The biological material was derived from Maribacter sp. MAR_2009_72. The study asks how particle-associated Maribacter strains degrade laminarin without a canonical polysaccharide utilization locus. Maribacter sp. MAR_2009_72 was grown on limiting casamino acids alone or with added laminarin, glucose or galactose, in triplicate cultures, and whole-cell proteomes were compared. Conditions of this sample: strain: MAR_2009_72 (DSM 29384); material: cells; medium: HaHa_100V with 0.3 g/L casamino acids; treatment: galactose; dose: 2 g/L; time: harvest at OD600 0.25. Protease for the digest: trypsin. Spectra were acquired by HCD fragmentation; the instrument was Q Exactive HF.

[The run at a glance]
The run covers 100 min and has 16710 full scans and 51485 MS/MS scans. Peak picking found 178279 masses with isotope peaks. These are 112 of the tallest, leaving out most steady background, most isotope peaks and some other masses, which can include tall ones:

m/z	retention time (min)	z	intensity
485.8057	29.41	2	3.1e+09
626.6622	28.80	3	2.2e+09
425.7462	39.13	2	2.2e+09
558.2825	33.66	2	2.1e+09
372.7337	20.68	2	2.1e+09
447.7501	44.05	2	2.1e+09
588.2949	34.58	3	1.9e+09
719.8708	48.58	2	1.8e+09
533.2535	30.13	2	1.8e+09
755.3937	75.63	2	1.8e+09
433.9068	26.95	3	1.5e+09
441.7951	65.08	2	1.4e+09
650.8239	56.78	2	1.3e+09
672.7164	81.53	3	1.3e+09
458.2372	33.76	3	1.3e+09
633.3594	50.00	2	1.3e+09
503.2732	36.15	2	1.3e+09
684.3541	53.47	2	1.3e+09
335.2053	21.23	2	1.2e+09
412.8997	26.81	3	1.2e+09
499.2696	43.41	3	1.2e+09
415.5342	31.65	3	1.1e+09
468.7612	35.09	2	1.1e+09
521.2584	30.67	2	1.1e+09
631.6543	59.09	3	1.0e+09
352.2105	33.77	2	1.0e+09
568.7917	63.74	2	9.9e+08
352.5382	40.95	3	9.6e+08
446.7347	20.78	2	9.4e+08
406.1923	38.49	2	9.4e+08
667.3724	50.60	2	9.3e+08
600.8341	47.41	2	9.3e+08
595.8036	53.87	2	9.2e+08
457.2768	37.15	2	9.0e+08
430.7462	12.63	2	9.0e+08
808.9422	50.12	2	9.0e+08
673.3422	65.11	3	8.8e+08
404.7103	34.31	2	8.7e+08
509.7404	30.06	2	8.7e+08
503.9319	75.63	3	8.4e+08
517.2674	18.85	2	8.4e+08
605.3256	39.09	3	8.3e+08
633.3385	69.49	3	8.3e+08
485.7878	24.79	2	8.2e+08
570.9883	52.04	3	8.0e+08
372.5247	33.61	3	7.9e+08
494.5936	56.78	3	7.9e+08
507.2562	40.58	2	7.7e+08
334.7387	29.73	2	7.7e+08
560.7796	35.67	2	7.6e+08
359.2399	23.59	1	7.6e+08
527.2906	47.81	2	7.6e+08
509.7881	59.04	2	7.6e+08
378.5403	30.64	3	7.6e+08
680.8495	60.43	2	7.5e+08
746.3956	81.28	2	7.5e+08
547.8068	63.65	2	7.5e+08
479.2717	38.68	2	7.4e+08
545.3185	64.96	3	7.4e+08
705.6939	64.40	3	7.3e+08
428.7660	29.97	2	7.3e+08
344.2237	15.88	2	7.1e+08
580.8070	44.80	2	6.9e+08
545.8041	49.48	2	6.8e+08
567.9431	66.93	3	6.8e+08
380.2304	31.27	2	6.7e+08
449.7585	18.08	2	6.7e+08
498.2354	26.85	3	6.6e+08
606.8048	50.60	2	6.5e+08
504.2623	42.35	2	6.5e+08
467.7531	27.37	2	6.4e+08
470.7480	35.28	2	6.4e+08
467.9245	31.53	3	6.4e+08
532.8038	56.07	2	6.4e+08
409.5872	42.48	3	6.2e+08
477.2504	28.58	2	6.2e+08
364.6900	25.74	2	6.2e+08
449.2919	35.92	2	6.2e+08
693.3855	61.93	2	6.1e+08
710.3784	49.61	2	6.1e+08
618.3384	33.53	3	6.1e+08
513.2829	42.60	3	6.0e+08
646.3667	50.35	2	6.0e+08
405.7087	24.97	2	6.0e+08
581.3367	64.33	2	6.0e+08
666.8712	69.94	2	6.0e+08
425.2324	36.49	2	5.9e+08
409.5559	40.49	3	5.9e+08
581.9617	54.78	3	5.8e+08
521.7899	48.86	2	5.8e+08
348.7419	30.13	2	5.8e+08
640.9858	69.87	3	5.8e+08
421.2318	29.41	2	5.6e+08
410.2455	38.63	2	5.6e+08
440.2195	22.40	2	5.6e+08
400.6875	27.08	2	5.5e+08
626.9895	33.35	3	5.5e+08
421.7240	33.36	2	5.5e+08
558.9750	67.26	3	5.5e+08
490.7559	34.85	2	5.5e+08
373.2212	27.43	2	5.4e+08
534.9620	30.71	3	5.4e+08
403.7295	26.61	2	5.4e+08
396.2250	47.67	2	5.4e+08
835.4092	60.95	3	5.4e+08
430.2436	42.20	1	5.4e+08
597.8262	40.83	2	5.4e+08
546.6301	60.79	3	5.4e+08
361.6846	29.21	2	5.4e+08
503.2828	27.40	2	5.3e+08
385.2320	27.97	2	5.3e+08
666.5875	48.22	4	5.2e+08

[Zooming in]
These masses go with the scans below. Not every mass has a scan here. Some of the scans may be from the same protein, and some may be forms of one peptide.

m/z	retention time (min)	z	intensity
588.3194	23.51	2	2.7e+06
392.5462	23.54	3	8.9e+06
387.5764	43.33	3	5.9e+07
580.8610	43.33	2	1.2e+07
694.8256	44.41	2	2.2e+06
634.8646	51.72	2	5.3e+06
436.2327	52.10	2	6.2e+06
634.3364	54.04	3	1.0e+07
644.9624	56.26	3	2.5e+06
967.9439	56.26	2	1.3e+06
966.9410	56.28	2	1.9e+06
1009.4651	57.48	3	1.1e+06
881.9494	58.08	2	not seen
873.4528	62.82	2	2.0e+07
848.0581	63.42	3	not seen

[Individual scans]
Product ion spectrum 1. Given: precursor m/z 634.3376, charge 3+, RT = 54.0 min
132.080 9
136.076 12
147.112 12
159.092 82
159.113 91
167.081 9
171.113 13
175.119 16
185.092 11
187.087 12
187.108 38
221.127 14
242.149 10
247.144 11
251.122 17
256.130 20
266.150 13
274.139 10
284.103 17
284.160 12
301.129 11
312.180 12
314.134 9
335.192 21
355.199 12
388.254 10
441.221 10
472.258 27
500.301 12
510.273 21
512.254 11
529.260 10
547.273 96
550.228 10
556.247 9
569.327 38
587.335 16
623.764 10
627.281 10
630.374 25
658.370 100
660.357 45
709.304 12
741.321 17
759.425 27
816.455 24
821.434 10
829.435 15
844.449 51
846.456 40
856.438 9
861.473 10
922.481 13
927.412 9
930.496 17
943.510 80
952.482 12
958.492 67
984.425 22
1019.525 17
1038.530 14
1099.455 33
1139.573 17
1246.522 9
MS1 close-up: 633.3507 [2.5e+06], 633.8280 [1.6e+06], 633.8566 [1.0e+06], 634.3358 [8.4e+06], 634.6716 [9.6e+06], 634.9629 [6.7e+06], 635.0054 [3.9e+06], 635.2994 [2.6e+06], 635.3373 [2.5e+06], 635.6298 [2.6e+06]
Identified fragments:
  147.112 y1
  335.192 y3
  547.273 y5
  274.139 y5++
  660.357 y6
  759.425 y7
  846.456 y8
  943.510 y9
  472.258 y9++
  500.301 b4
  587.335 b5
  658.370 b6
  844.449 b7
  958.492 b8
  529.260 y5-H2O
  829.435 y8-NH3
  569.327 b5-H2O
  630.374 a6
  816.455 a7
  930.496 a8
  159.113 VS-CO internal
  167.081 PS-H2O internal
  185.092 PS internal
  187.108 VS internal
  266.150 PSV-H2O internal
  284.160 PSV internal
  301.129 WN internal
  314.134 PDT internal
Peptide: RMLVSAWNPSVLPDTSK, 0.99

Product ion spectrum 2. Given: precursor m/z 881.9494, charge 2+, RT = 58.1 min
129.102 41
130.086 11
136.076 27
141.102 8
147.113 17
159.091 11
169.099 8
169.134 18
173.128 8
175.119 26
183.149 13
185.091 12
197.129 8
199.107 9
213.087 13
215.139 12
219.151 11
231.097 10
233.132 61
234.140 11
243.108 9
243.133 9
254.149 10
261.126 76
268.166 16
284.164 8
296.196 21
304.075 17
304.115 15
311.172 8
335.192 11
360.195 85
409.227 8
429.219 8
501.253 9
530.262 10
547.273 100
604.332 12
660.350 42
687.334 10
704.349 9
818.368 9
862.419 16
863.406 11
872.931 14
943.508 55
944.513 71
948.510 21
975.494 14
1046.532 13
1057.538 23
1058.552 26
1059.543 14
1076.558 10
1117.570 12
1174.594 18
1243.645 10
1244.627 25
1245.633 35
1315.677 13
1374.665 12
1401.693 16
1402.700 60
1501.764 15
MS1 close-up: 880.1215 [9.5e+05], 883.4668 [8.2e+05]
Identified fragments:
  147.113 y1
  335.192 y3
  547.273 y5
  660.350 y6
  943.508 y9
  1057.538 y10
  1243.645 y11
  1401.693 y13
  261.126 b2
  360.195 b3
  704.349 b6
  129.102 y1-H2O
  130.086 y1-NH3
  197.129 b2-CH4SO
  296.196 b3-CH4SO
  429.219 b4-H2O
  233.132 a2
  304.115 DTS internal
  159.091 Imm-W
  944.513 y9 13C
  1402.700 y13 13C
Peptide: M(+15.99)LVSAWNPSVLPDTSK with an M+2 precursor, 0.50; else M(+15.99)LVSAWN(+0.98)PSVLPDTSK with an M+1 precursor, 0.45
The 1 Da shift has two readings: isotope or deamidation.

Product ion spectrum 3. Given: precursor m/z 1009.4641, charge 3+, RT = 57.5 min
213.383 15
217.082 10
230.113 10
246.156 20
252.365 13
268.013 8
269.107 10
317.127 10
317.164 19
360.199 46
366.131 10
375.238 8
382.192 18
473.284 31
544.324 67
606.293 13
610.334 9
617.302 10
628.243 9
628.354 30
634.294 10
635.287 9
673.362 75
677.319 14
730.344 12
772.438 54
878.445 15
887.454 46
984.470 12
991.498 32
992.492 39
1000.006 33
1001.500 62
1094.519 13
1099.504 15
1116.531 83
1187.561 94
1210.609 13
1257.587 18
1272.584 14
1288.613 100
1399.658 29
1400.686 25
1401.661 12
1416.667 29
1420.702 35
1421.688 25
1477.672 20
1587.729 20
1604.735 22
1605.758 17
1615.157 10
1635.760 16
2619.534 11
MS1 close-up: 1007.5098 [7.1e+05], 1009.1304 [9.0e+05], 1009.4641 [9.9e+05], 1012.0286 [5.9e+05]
Identified fragments:
  246.156 y2
  360.199 y3
  473.284 y4
  544.324 y5
  673.362 y6
  772.438 y7
  887.454 y8
  1001.500 y9
  1116.531 y10
  1187.561 y11
  1288.613 y12
  1416.667 y13
  1604.735 y15
  317.164 b3
  628.354 b6
  878.445 b8
  1094.519 b10
  1257.587 b11
  1477.672 b13
  984.470 y9-NH3
  1099.504 y10-NH3
  1399.658 y13-NH3
  610.334 b6-H2O
  217.082 DT internal
  230.113 QT internal
  317.127 GMQ internal
  366.131 SYD internal
  677.319 PTISYD internal
Peptide: MGKPTISYDTYYGMQTADNDVEALNAR with an M+2 precursor, 0.99

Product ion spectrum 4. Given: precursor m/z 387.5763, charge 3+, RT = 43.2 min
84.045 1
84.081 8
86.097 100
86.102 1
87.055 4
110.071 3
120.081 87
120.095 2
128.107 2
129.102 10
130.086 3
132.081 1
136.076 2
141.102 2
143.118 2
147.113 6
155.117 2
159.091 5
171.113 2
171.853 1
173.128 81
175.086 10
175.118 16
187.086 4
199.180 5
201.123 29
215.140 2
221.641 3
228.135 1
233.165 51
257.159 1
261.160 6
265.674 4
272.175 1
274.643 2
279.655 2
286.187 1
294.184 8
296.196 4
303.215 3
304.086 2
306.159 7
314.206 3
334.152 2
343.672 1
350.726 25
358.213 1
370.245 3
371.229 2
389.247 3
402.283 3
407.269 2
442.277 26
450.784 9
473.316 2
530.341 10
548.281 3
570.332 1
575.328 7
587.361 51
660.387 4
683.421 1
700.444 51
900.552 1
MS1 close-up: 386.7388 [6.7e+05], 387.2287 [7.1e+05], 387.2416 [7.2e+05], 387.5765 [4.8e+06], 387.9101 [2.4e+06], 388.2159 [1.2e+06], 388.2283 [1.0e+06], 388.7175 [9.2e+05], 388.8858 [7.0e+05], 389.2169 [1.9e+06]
Identified fragments:
  175.118 y1
  303.215 y2
  402.283 y3
  473.316 y4
  530.341 y5
  265.674 y5++
  587.361 y6
  294.184 y6++
  700.444 y7
  350.726 y7++
  407.269 y8++
  900.552 y9
  450.784 y9++
  261.160 b2
  286.187 y2-NH3
  257.159 y5-NH3++
  570.332 y6-NH3
  683.421 y7-NH3
  233.165 a2
  143.118 LG-CO internal
  171.113 LG internal
  173.128 IS-CO internal
  201.123 IS internal
  228.135 LGG internal
  296.196 ISI-H2O internal
  314.206 ISI internal
  371.229 SILG internal
  84.081 Imm-K-NH3
  86.097 Imm-L/I
  120.081 Imm-F
Peptide: FISILGGAVKR, 0.99

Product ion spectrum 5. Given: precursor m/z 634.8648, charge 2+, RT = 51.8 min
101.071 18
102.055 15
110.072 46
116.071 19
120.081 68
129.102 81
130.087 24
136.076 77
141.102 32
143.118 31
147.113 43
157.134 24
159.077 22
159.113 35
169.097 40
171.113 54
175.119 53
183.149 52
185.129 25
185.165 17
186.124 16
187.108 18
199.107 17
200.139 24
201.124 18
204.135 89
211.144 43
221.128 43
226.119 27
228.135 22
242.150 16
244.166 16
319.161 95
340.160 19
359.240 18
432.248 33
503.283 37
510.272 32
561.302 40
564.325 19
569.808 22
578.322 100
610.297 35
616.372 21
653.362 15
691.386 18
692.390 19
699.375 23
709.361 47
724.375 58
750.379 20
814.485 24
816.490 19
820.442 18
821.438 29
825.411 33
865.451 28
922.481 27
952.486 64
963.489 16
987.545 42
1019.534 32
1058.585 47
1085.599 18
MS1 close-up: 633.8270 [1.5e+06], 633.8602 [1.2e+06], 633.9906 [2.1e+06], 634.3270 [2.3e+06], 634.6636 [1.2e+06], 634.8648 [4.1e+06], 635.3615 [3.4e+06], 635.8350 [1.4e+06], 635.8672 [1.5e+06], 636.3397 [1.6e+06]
Identified fragments:
  147.113 y1
  204.135 y2
  319.161 y3
  432.248 y4
  503.283 y5
  616.372 y6
  816.490 y8
  987.545 y10
  1058.585 y11
  578.322 y12++
  211.144 b2
  653.362 b7
  129.102 y1-H2O
  130.087 y1-NH3
  186.124 y2-H2O
  187.108 y2-NH3
  569.808 y12-NH3++
  183.149 a2
  226.119 PAG internal
  340.160 PAGN internal
Peptide: LPAGNSLLAIN(+0.98)GK, 0.99

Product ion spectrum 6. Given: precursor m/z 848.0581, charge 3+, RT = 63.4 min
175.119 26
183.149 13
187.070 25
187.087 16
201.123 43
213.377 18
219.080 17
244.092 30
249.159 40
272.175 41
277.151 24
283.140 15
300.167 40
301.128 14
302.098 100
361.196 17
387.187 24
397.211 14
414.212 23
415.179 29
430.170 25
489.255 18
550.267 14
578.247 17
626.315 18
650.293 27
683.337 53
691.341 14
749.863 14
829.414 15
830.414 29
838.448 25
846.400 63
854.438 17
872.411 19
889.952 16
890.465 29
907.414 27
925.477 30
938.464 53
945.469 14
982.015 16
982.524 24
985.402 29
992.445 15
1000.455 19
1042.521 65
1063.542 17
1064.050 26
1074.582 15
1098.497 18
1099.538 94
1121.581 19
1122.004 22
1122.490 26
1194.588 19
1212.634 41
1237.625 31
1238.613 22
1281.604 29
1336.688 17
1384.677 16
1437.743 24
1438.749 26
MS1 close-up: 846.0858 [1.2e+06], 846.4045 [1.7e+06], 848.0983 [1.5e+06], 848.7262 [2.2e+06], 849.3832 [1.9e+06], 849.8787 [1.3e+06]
Identified fragments:
  175.119 y1
  361.196 y2
  489.255 y3
  626.315 y4
  683.337 y5
  846.400 y6
  945.469 y7
  1042.521 y8
  1099.538 y9
  550.267 y9++
  1212.634 y10
  1384.677 y12
  749.863 y13++
  907.414 y16++
  1000.455 y17++
  1122.004 y19++
  300.167 b2
  414.212 b3
  272.175 a2
  430.170 WNE internal
Peptide: IWNEWADENGDLGPVYGHQWR, 0.99

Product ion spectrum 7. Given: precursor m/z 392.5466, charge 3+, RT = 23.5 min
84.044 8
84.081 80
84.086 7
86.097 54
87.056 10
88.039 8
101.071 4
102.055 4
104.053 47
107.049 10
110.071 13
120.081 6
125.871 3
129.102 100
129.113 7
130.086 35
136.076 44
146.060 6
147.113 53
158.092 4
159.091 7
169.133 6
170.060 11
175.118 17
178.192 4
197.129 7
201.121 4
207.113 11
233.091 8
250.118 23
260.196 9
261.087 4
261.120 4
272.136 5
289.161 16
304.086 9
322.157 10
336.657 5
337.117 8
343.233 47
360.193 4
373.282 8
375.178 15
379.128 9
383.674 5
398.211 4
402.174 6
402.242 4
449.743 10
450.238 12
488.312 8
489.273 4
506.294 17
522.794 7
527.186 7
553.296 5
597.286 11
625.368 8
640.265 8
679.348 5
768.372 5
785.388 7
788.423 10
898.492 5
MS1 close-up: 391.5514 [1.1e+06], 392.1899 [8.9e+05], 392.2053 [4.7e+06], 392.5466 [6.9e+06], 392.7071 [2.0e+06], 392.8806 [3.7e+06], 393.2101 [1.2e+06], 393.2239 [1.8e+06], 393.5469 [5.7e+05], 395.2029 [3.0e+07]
Identified fragments:
  147.113 y1
  260.196 y2
  373.282 y3
  488.312 y4
  625.368 y5
  788.423 y6
  522.794 y8++
  402.174 b6++
  129.102 y1-H2O
  130.086 y1-NH3
  898.492 y7-H2O
  449.743 y7-H2O++
  450.238 y7-NH3++
  84.044 Imm-Q-NH3
  84.081 Imm-K-NH3
  86.097 Imm-L/I
  88.039 Imm-D
  101.071 Imm-Q
  104.053 Imm-M
  110.071 Imm-H
  136.076 Imm-Y
Peptide: MKQYHDLLK, 0.99

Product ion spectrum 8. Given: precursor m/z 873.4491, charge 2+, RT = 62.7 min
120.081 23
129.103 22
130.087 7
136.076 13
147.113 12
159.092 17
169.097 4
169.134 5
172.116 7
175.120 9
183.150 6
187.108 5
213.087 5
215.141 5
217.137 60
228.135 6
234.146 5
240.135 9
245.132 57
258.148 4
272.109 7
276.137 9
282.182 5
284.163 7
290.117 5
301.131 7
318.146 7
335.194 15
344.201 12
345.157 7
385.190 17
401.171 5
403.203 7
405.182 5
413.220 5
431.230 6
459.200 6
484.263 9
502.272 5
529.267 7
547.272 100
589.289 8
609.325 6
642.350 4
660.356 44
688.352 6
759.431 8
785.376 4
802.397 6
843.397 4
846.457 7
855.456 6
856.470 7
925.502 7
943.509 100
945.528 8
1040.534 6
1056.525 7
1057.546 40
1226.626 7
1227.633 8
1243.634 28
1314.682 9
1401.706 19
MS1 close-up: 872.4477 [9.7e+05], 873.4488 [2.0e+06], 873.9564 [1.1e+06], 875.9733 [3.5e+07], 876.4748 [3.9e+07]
Identified fragments:
  147.113 y1
  234.146 y2
  335.194 y3
  547.272 y5
  660.356 y6
  759.431 y7
  846.457 y8
  943.509 y9
  1057.546 y10
  1243.634 y11
  1314.682 y12
  1401.706 y13
  245.132 b2
  344.201 b3
  431.230 b4
  502.272 b5
  688.352 b6
  802.397 b7
  129.103 y1-H2O
  130.087 y1-NH3
  529.267 y5-H2O
  642.350 y6-H2O
  925.502 y9-H2O
  1040.534 y10-NH3
  1226.626 y11-NH3
  413.220 b4-H2O
  484.263 b5-H2O
  785.376 b7-NH3
  217.137 a2
  169.097 VS-H2O internal
  187.108 VS internal
  213.087 PD internal
  240.135 VSA-H2O internal
  258.148 VSA internal
  284.163 PSV internal
  301.131 WN internal
  345.157 SAW internal
  459.200 SAWN internal
  609.325 PSVLPD internal
  159.092 Imm-W
  1227.633 y11-NH3 13C
Peptide: MLVSAWNPSVLPDTSK with an M+1 precursor, 0.99

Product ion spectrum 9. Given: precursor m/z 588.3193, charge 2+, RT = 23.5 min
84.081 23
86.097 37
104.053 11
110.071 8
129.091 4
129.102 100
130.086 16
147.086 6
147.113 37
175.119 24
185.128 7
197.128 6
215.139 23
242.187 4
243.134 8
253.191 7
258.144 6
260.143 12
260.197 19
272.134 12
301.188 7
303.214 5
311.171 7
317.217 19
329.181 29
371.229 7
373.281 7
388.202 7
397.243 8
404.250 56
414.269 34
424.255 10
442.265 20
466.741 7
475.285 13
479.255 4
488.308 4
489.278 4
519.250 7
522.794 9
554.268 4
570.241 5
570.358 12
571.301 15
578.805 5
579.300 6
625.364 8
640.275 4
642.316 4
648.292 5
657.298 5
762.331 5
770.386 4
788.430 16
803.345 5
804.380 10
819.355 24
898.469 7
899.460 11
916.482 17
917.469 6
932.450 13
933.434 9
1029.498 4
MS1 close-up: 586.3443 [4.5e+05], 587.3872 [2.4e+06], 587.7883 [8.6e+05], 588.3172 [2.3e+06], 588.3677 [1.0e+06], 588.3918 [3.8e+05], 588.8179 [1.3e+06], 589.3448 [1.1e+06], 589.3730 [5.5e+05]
Same neutral mass as scan 7, in a different charge state and at about the same time. Recurring here: that scan's y1, y2, y3, y4, y5, y6 and y8++.
Identified fragments:
  147.113 y1
  260.197 y2
  373.281 y3
  488.308 y4
  625.364 y5
  788.430 y6
  916.482 y7
  522.794 y8++
  260.143 b2
  388.202 b3
  803.345 b6
  129.102 y1-H2O
  130.086 y1-NH3
  242.187 y2-H2O
  898.469 y7-H2O
  899.460 y7-NH3
  84.081 Imm-K-NH3
  86.097 Imm-L/I
  104.053 Imm-M
  110.071 Imm-H
Peptide: MKQYHDLLK, 0.90
Probable second peptide in the scan: EIIGNESQER (2+), giving y1 175.119, b2 243.134, y4 519.250, y5 648.292, y6 762.331, y7 819.355

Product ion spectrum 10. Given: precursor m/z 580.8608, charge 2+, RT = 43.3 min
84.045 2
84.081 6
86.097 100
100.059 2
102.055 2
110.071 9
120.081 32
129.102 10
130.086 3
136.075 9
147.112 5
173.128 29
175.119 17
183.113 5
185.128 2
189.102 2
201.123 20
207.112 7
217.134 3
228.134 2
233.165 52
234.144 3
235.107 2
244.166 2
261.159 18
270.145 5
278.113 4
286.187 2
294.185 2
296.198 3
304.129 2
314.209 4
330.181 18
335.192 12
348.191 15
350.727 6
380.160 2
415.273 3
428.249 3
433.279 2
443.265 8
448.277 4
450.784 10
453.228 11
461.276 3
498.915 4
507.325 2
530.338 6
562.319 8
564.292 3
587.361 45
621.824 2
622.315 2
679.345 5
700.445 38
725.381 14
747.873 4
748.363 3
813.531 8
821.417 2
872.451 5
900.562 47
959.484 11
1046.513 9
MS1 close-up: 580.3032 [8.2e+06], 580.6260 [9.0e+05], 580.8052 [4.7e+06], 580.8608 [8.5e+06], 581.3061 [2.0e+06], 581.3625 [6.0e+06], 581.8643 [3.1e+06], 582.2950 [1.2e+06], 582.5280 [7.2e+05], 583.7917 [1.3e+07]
The same neutral mass as scan 4, in a different charge state and at about the same time. Recurring here: scan 4's y1, y5, y6, y6++, y7, y7++, y9 and y9++.
Identified fragments:
  175.119 y1
  530.338 y5
  587.361 y6
  294.185 y6++
  700.445 y7
  350.727 y7++
  813.531 y8
  900.562 y9
  450.784 y9++
  507.325 y10++
  261.159 b2
  348.191 b3
  461.276 b4
  286.187 y2-NH3
  330.181 b3-H2O
  443.265 b4-H2O
  233.165 a2
  433.279 a4
  173.128 IS-CO internal
  183.113 IS-H2O internal
  201.123 IS internal
  228.134 LGG internal
  296.198 ISI-H2O internal
  314.209 ISI internal
  84.081 Imm-K-NH3
  86.097 Imm-L/I
  120.081 Imm-F
Peptide: FISILGGAVKR, 0.99

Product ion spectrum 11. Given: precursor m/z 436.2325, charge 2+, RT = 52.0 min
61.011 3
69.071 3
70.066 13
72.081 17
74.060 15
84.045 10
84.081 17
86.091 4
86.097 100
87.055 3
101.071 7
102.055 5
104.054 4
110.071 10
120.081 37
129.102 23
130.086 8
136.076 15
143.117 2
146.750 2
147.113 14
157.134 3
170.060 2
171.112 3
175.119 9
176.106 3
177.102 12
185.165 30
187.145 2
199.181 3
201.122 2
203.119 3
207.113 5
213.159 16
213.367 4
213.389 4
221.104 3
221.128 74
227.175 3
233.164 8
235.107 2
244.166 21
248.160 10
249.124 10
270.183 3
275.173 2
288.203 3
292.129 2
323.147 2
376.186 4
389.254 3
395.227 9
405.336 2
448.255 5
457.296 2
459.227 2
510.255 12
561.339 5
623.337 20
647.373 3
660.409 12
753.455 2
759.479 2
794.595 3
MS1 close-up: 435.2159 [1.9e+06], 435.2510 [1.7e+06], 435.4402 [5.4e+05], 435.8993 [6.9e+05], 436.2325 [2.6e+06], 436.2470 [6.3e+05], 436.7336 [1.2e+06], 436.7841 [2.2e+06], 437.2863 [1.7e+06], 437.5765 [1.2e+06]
Identified fragments:
  147.113 y1
  248.160 y2
  395.227 y3
  510.255 y4
  623.337 y5
  249.124 b2
  129.102 y1-H2O
  130.086 y1-NH3
  459.227 b4-H2O
  74.060 a1
  221.128 a2
  376.186 FID internal
  84.081 Imm-K-NH3
  86.097 Imm-L/I
  120.081 Imm-F
Peptide: TFIDFTK, 0.90

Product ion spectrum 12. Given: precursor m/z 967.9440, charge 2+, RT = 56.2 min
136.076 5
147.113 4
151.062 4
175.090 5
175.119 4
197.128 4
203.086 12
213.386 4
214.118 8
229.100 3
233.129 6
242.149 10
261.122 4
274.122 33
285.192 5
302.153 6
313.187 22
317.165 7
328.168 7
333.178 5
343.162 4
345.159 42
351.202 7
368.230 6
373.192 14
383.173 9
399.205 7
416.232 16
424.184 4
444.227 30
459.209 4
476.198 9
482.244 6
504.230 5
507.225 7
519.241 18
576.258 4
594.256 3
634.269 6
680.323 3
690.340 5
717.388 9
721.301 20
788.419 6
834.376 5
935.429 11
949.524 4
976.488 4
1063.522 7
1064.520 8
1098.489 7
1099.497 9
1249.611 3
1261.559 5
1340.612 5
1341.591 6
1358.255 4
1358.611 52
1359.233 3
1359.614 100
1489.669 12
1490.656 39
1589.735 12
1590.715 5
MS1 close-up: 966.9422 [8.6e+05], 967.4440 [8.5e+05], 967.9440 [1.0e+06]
Identified fragments:
  147.113 y1
  333.178 y3
  519.241 y5
  634.269 y6
  721.301 y7
  834.376 y8
  935.429 y9
  1098.489 y10
  1261.559 y11
  1358.611 y12
  203.086 b2
  274.122 b3
  345.159 b4
  444.227 b5
  1099.497 b10
  1340.612 y12-H2O
  1341.591 y12-NH3
  175.090 a2
  317.165 a4
  416.232 a5
  214.118 AAA internal
  229.100 MP internal
  233.129 PY-CO internal
  242.149 AAV internal
  261.122 PY internal
  302.153 AVM internal
  313.187 AAAV internal
  328.168 VMP internal
  373.192 AAVM internal
  399.205 AVMP internal
  424.184 PYY internal
  136.076 Imm-Y
  1359.614 y12 13C
Peptide: MAAAVMPYYTISDGEGEK with an M+2 precursor, 0.99

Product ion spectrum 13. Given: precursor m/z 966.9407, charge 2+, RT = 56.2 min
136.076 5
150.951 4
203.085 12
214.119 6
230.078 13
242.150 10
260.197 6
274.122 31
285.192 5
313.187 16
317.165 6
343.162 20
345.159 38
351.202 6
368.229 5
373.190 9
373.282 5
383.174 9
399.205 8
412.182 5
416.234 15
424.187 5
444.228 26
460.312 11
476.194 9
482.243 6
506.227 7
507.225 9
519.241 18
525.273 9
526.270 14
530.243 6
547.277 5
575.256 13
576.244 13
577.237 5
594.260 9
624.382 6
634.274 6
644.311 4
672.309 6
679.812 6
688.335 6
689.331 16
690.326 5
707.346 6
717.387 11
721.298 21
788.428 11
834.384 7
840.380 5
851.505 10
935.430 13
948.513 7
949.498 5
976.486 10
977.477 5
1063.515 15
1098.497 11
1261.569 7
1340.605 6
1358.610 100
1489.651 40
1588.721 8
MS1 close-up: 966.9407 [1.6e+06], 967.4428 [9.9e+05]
Identified fragments:
  519.241 y5
  634.274 y6
  721.298 y7
  834.384 y8
  935.430 y9
  1098.497 y10
  1261.569 y11
  1358.610 y12
  679.812 y12++
  1489.651 y13
  1588.721 y14
  203.085 b2
  274.122 b3
  345.159 b4
  444.228 b5
  1340.605 y12-H2O
  317.165 a4
  416.234 a5
  214.119 AAA internal
  242.150 AAV internal
  313.187 AAAV internal
  373.190 AAVM internal
  399.205 AVMP internal
  424.187 PYY internal
  136.076 Imm-Y
Peptide: MAAAVMPYYTISDGEGEK, 0.99

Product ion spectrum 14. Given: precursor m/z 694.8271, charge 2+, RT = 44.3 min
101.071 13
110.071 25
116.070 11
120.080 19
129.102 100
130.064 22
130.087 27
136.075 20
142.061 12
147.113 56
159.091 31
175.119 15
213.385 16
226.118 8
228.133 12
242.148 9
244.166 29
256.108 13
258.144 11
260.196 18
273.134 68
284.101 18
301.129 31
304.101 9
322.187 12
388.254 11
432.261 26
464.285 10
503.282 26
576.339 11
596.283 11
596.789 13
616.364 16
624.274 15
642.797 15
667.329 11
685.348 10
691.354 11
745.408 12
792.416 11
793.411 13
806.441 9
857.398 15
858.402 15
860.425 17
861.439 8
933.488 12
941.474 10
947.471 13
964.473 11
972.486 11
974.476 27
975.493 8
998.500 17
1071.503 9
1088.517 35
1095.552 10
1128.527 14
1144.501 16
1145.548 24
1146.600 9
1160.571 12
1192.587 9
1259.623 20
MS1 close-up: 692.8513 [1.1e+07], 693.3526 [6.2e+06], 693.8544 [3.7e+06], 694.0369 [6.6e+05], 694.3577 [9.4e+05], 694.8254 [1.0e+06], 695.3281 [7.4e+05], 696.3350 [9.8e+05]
Identified fragments:
  147.113 y1
  260.196 y2
  388.254 y3
  503.282 y4
  616.364 y5
  745.408 y6
  860.425 y7
  974.476 y8
  1088.517 y9
  301.129 b2
  129.102 y1-H2O
  130.087 y1-NH3
  284.101 b2-NH3
  273.134 a2
  101.071 Imm-Q
  159.091 Imm-W
Peptide: NWNNDEIDQIK, 0.99

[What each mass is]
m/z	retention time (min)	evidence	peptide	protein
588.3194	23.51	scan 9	MKQYHDLLK	thyA
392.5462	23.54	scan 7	MKQYHDLLK	thyA
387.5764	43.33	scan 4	FISILGGAVKR	-
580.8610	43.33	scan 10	FISILGGAVKR	-
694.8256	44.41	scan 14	NWNNDEIDQIK	thyA
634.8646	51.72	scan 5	LPAGNSLLAIN(+0.98)GK	-
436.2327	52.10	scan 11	TFIDFTK	-
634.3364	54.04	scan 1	RMLVSAWNPSVLPDTSK	thyA
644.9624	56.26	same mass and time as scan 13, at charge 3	MAAAVMPYYTISDGEGEK	-
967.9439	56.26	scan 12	MAAAVMPYYTISDGEGEK with an M+2 precursor	-
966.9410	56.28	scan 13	MAAAVMPYYTISDGEGEK	-
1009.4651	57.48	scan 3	MGKPTISYDTYYGMQTADNDVEALNAR with an M+2 precursor	-
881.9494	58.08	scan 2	M(+15.99)LVSAWNPSVLPDTSK with an M+2 precursor (uncertain)	thyA
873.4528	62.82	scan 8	MLVSAWNPSVLPDTSK with an M+1 precursor	thyA
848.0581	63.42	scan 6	IWNEWADENGDLGPVYGHQWR	thyA

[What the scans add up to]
- Scans 1, 2, 6, 7, 8, 9 and 14: 5 peptides of Thymidylate synthase (thyA, A0A1H4JKC2, Maribacter dokdonensis). These scans cover residues 1-9, 79-110 and 124-140 of its 274 residues.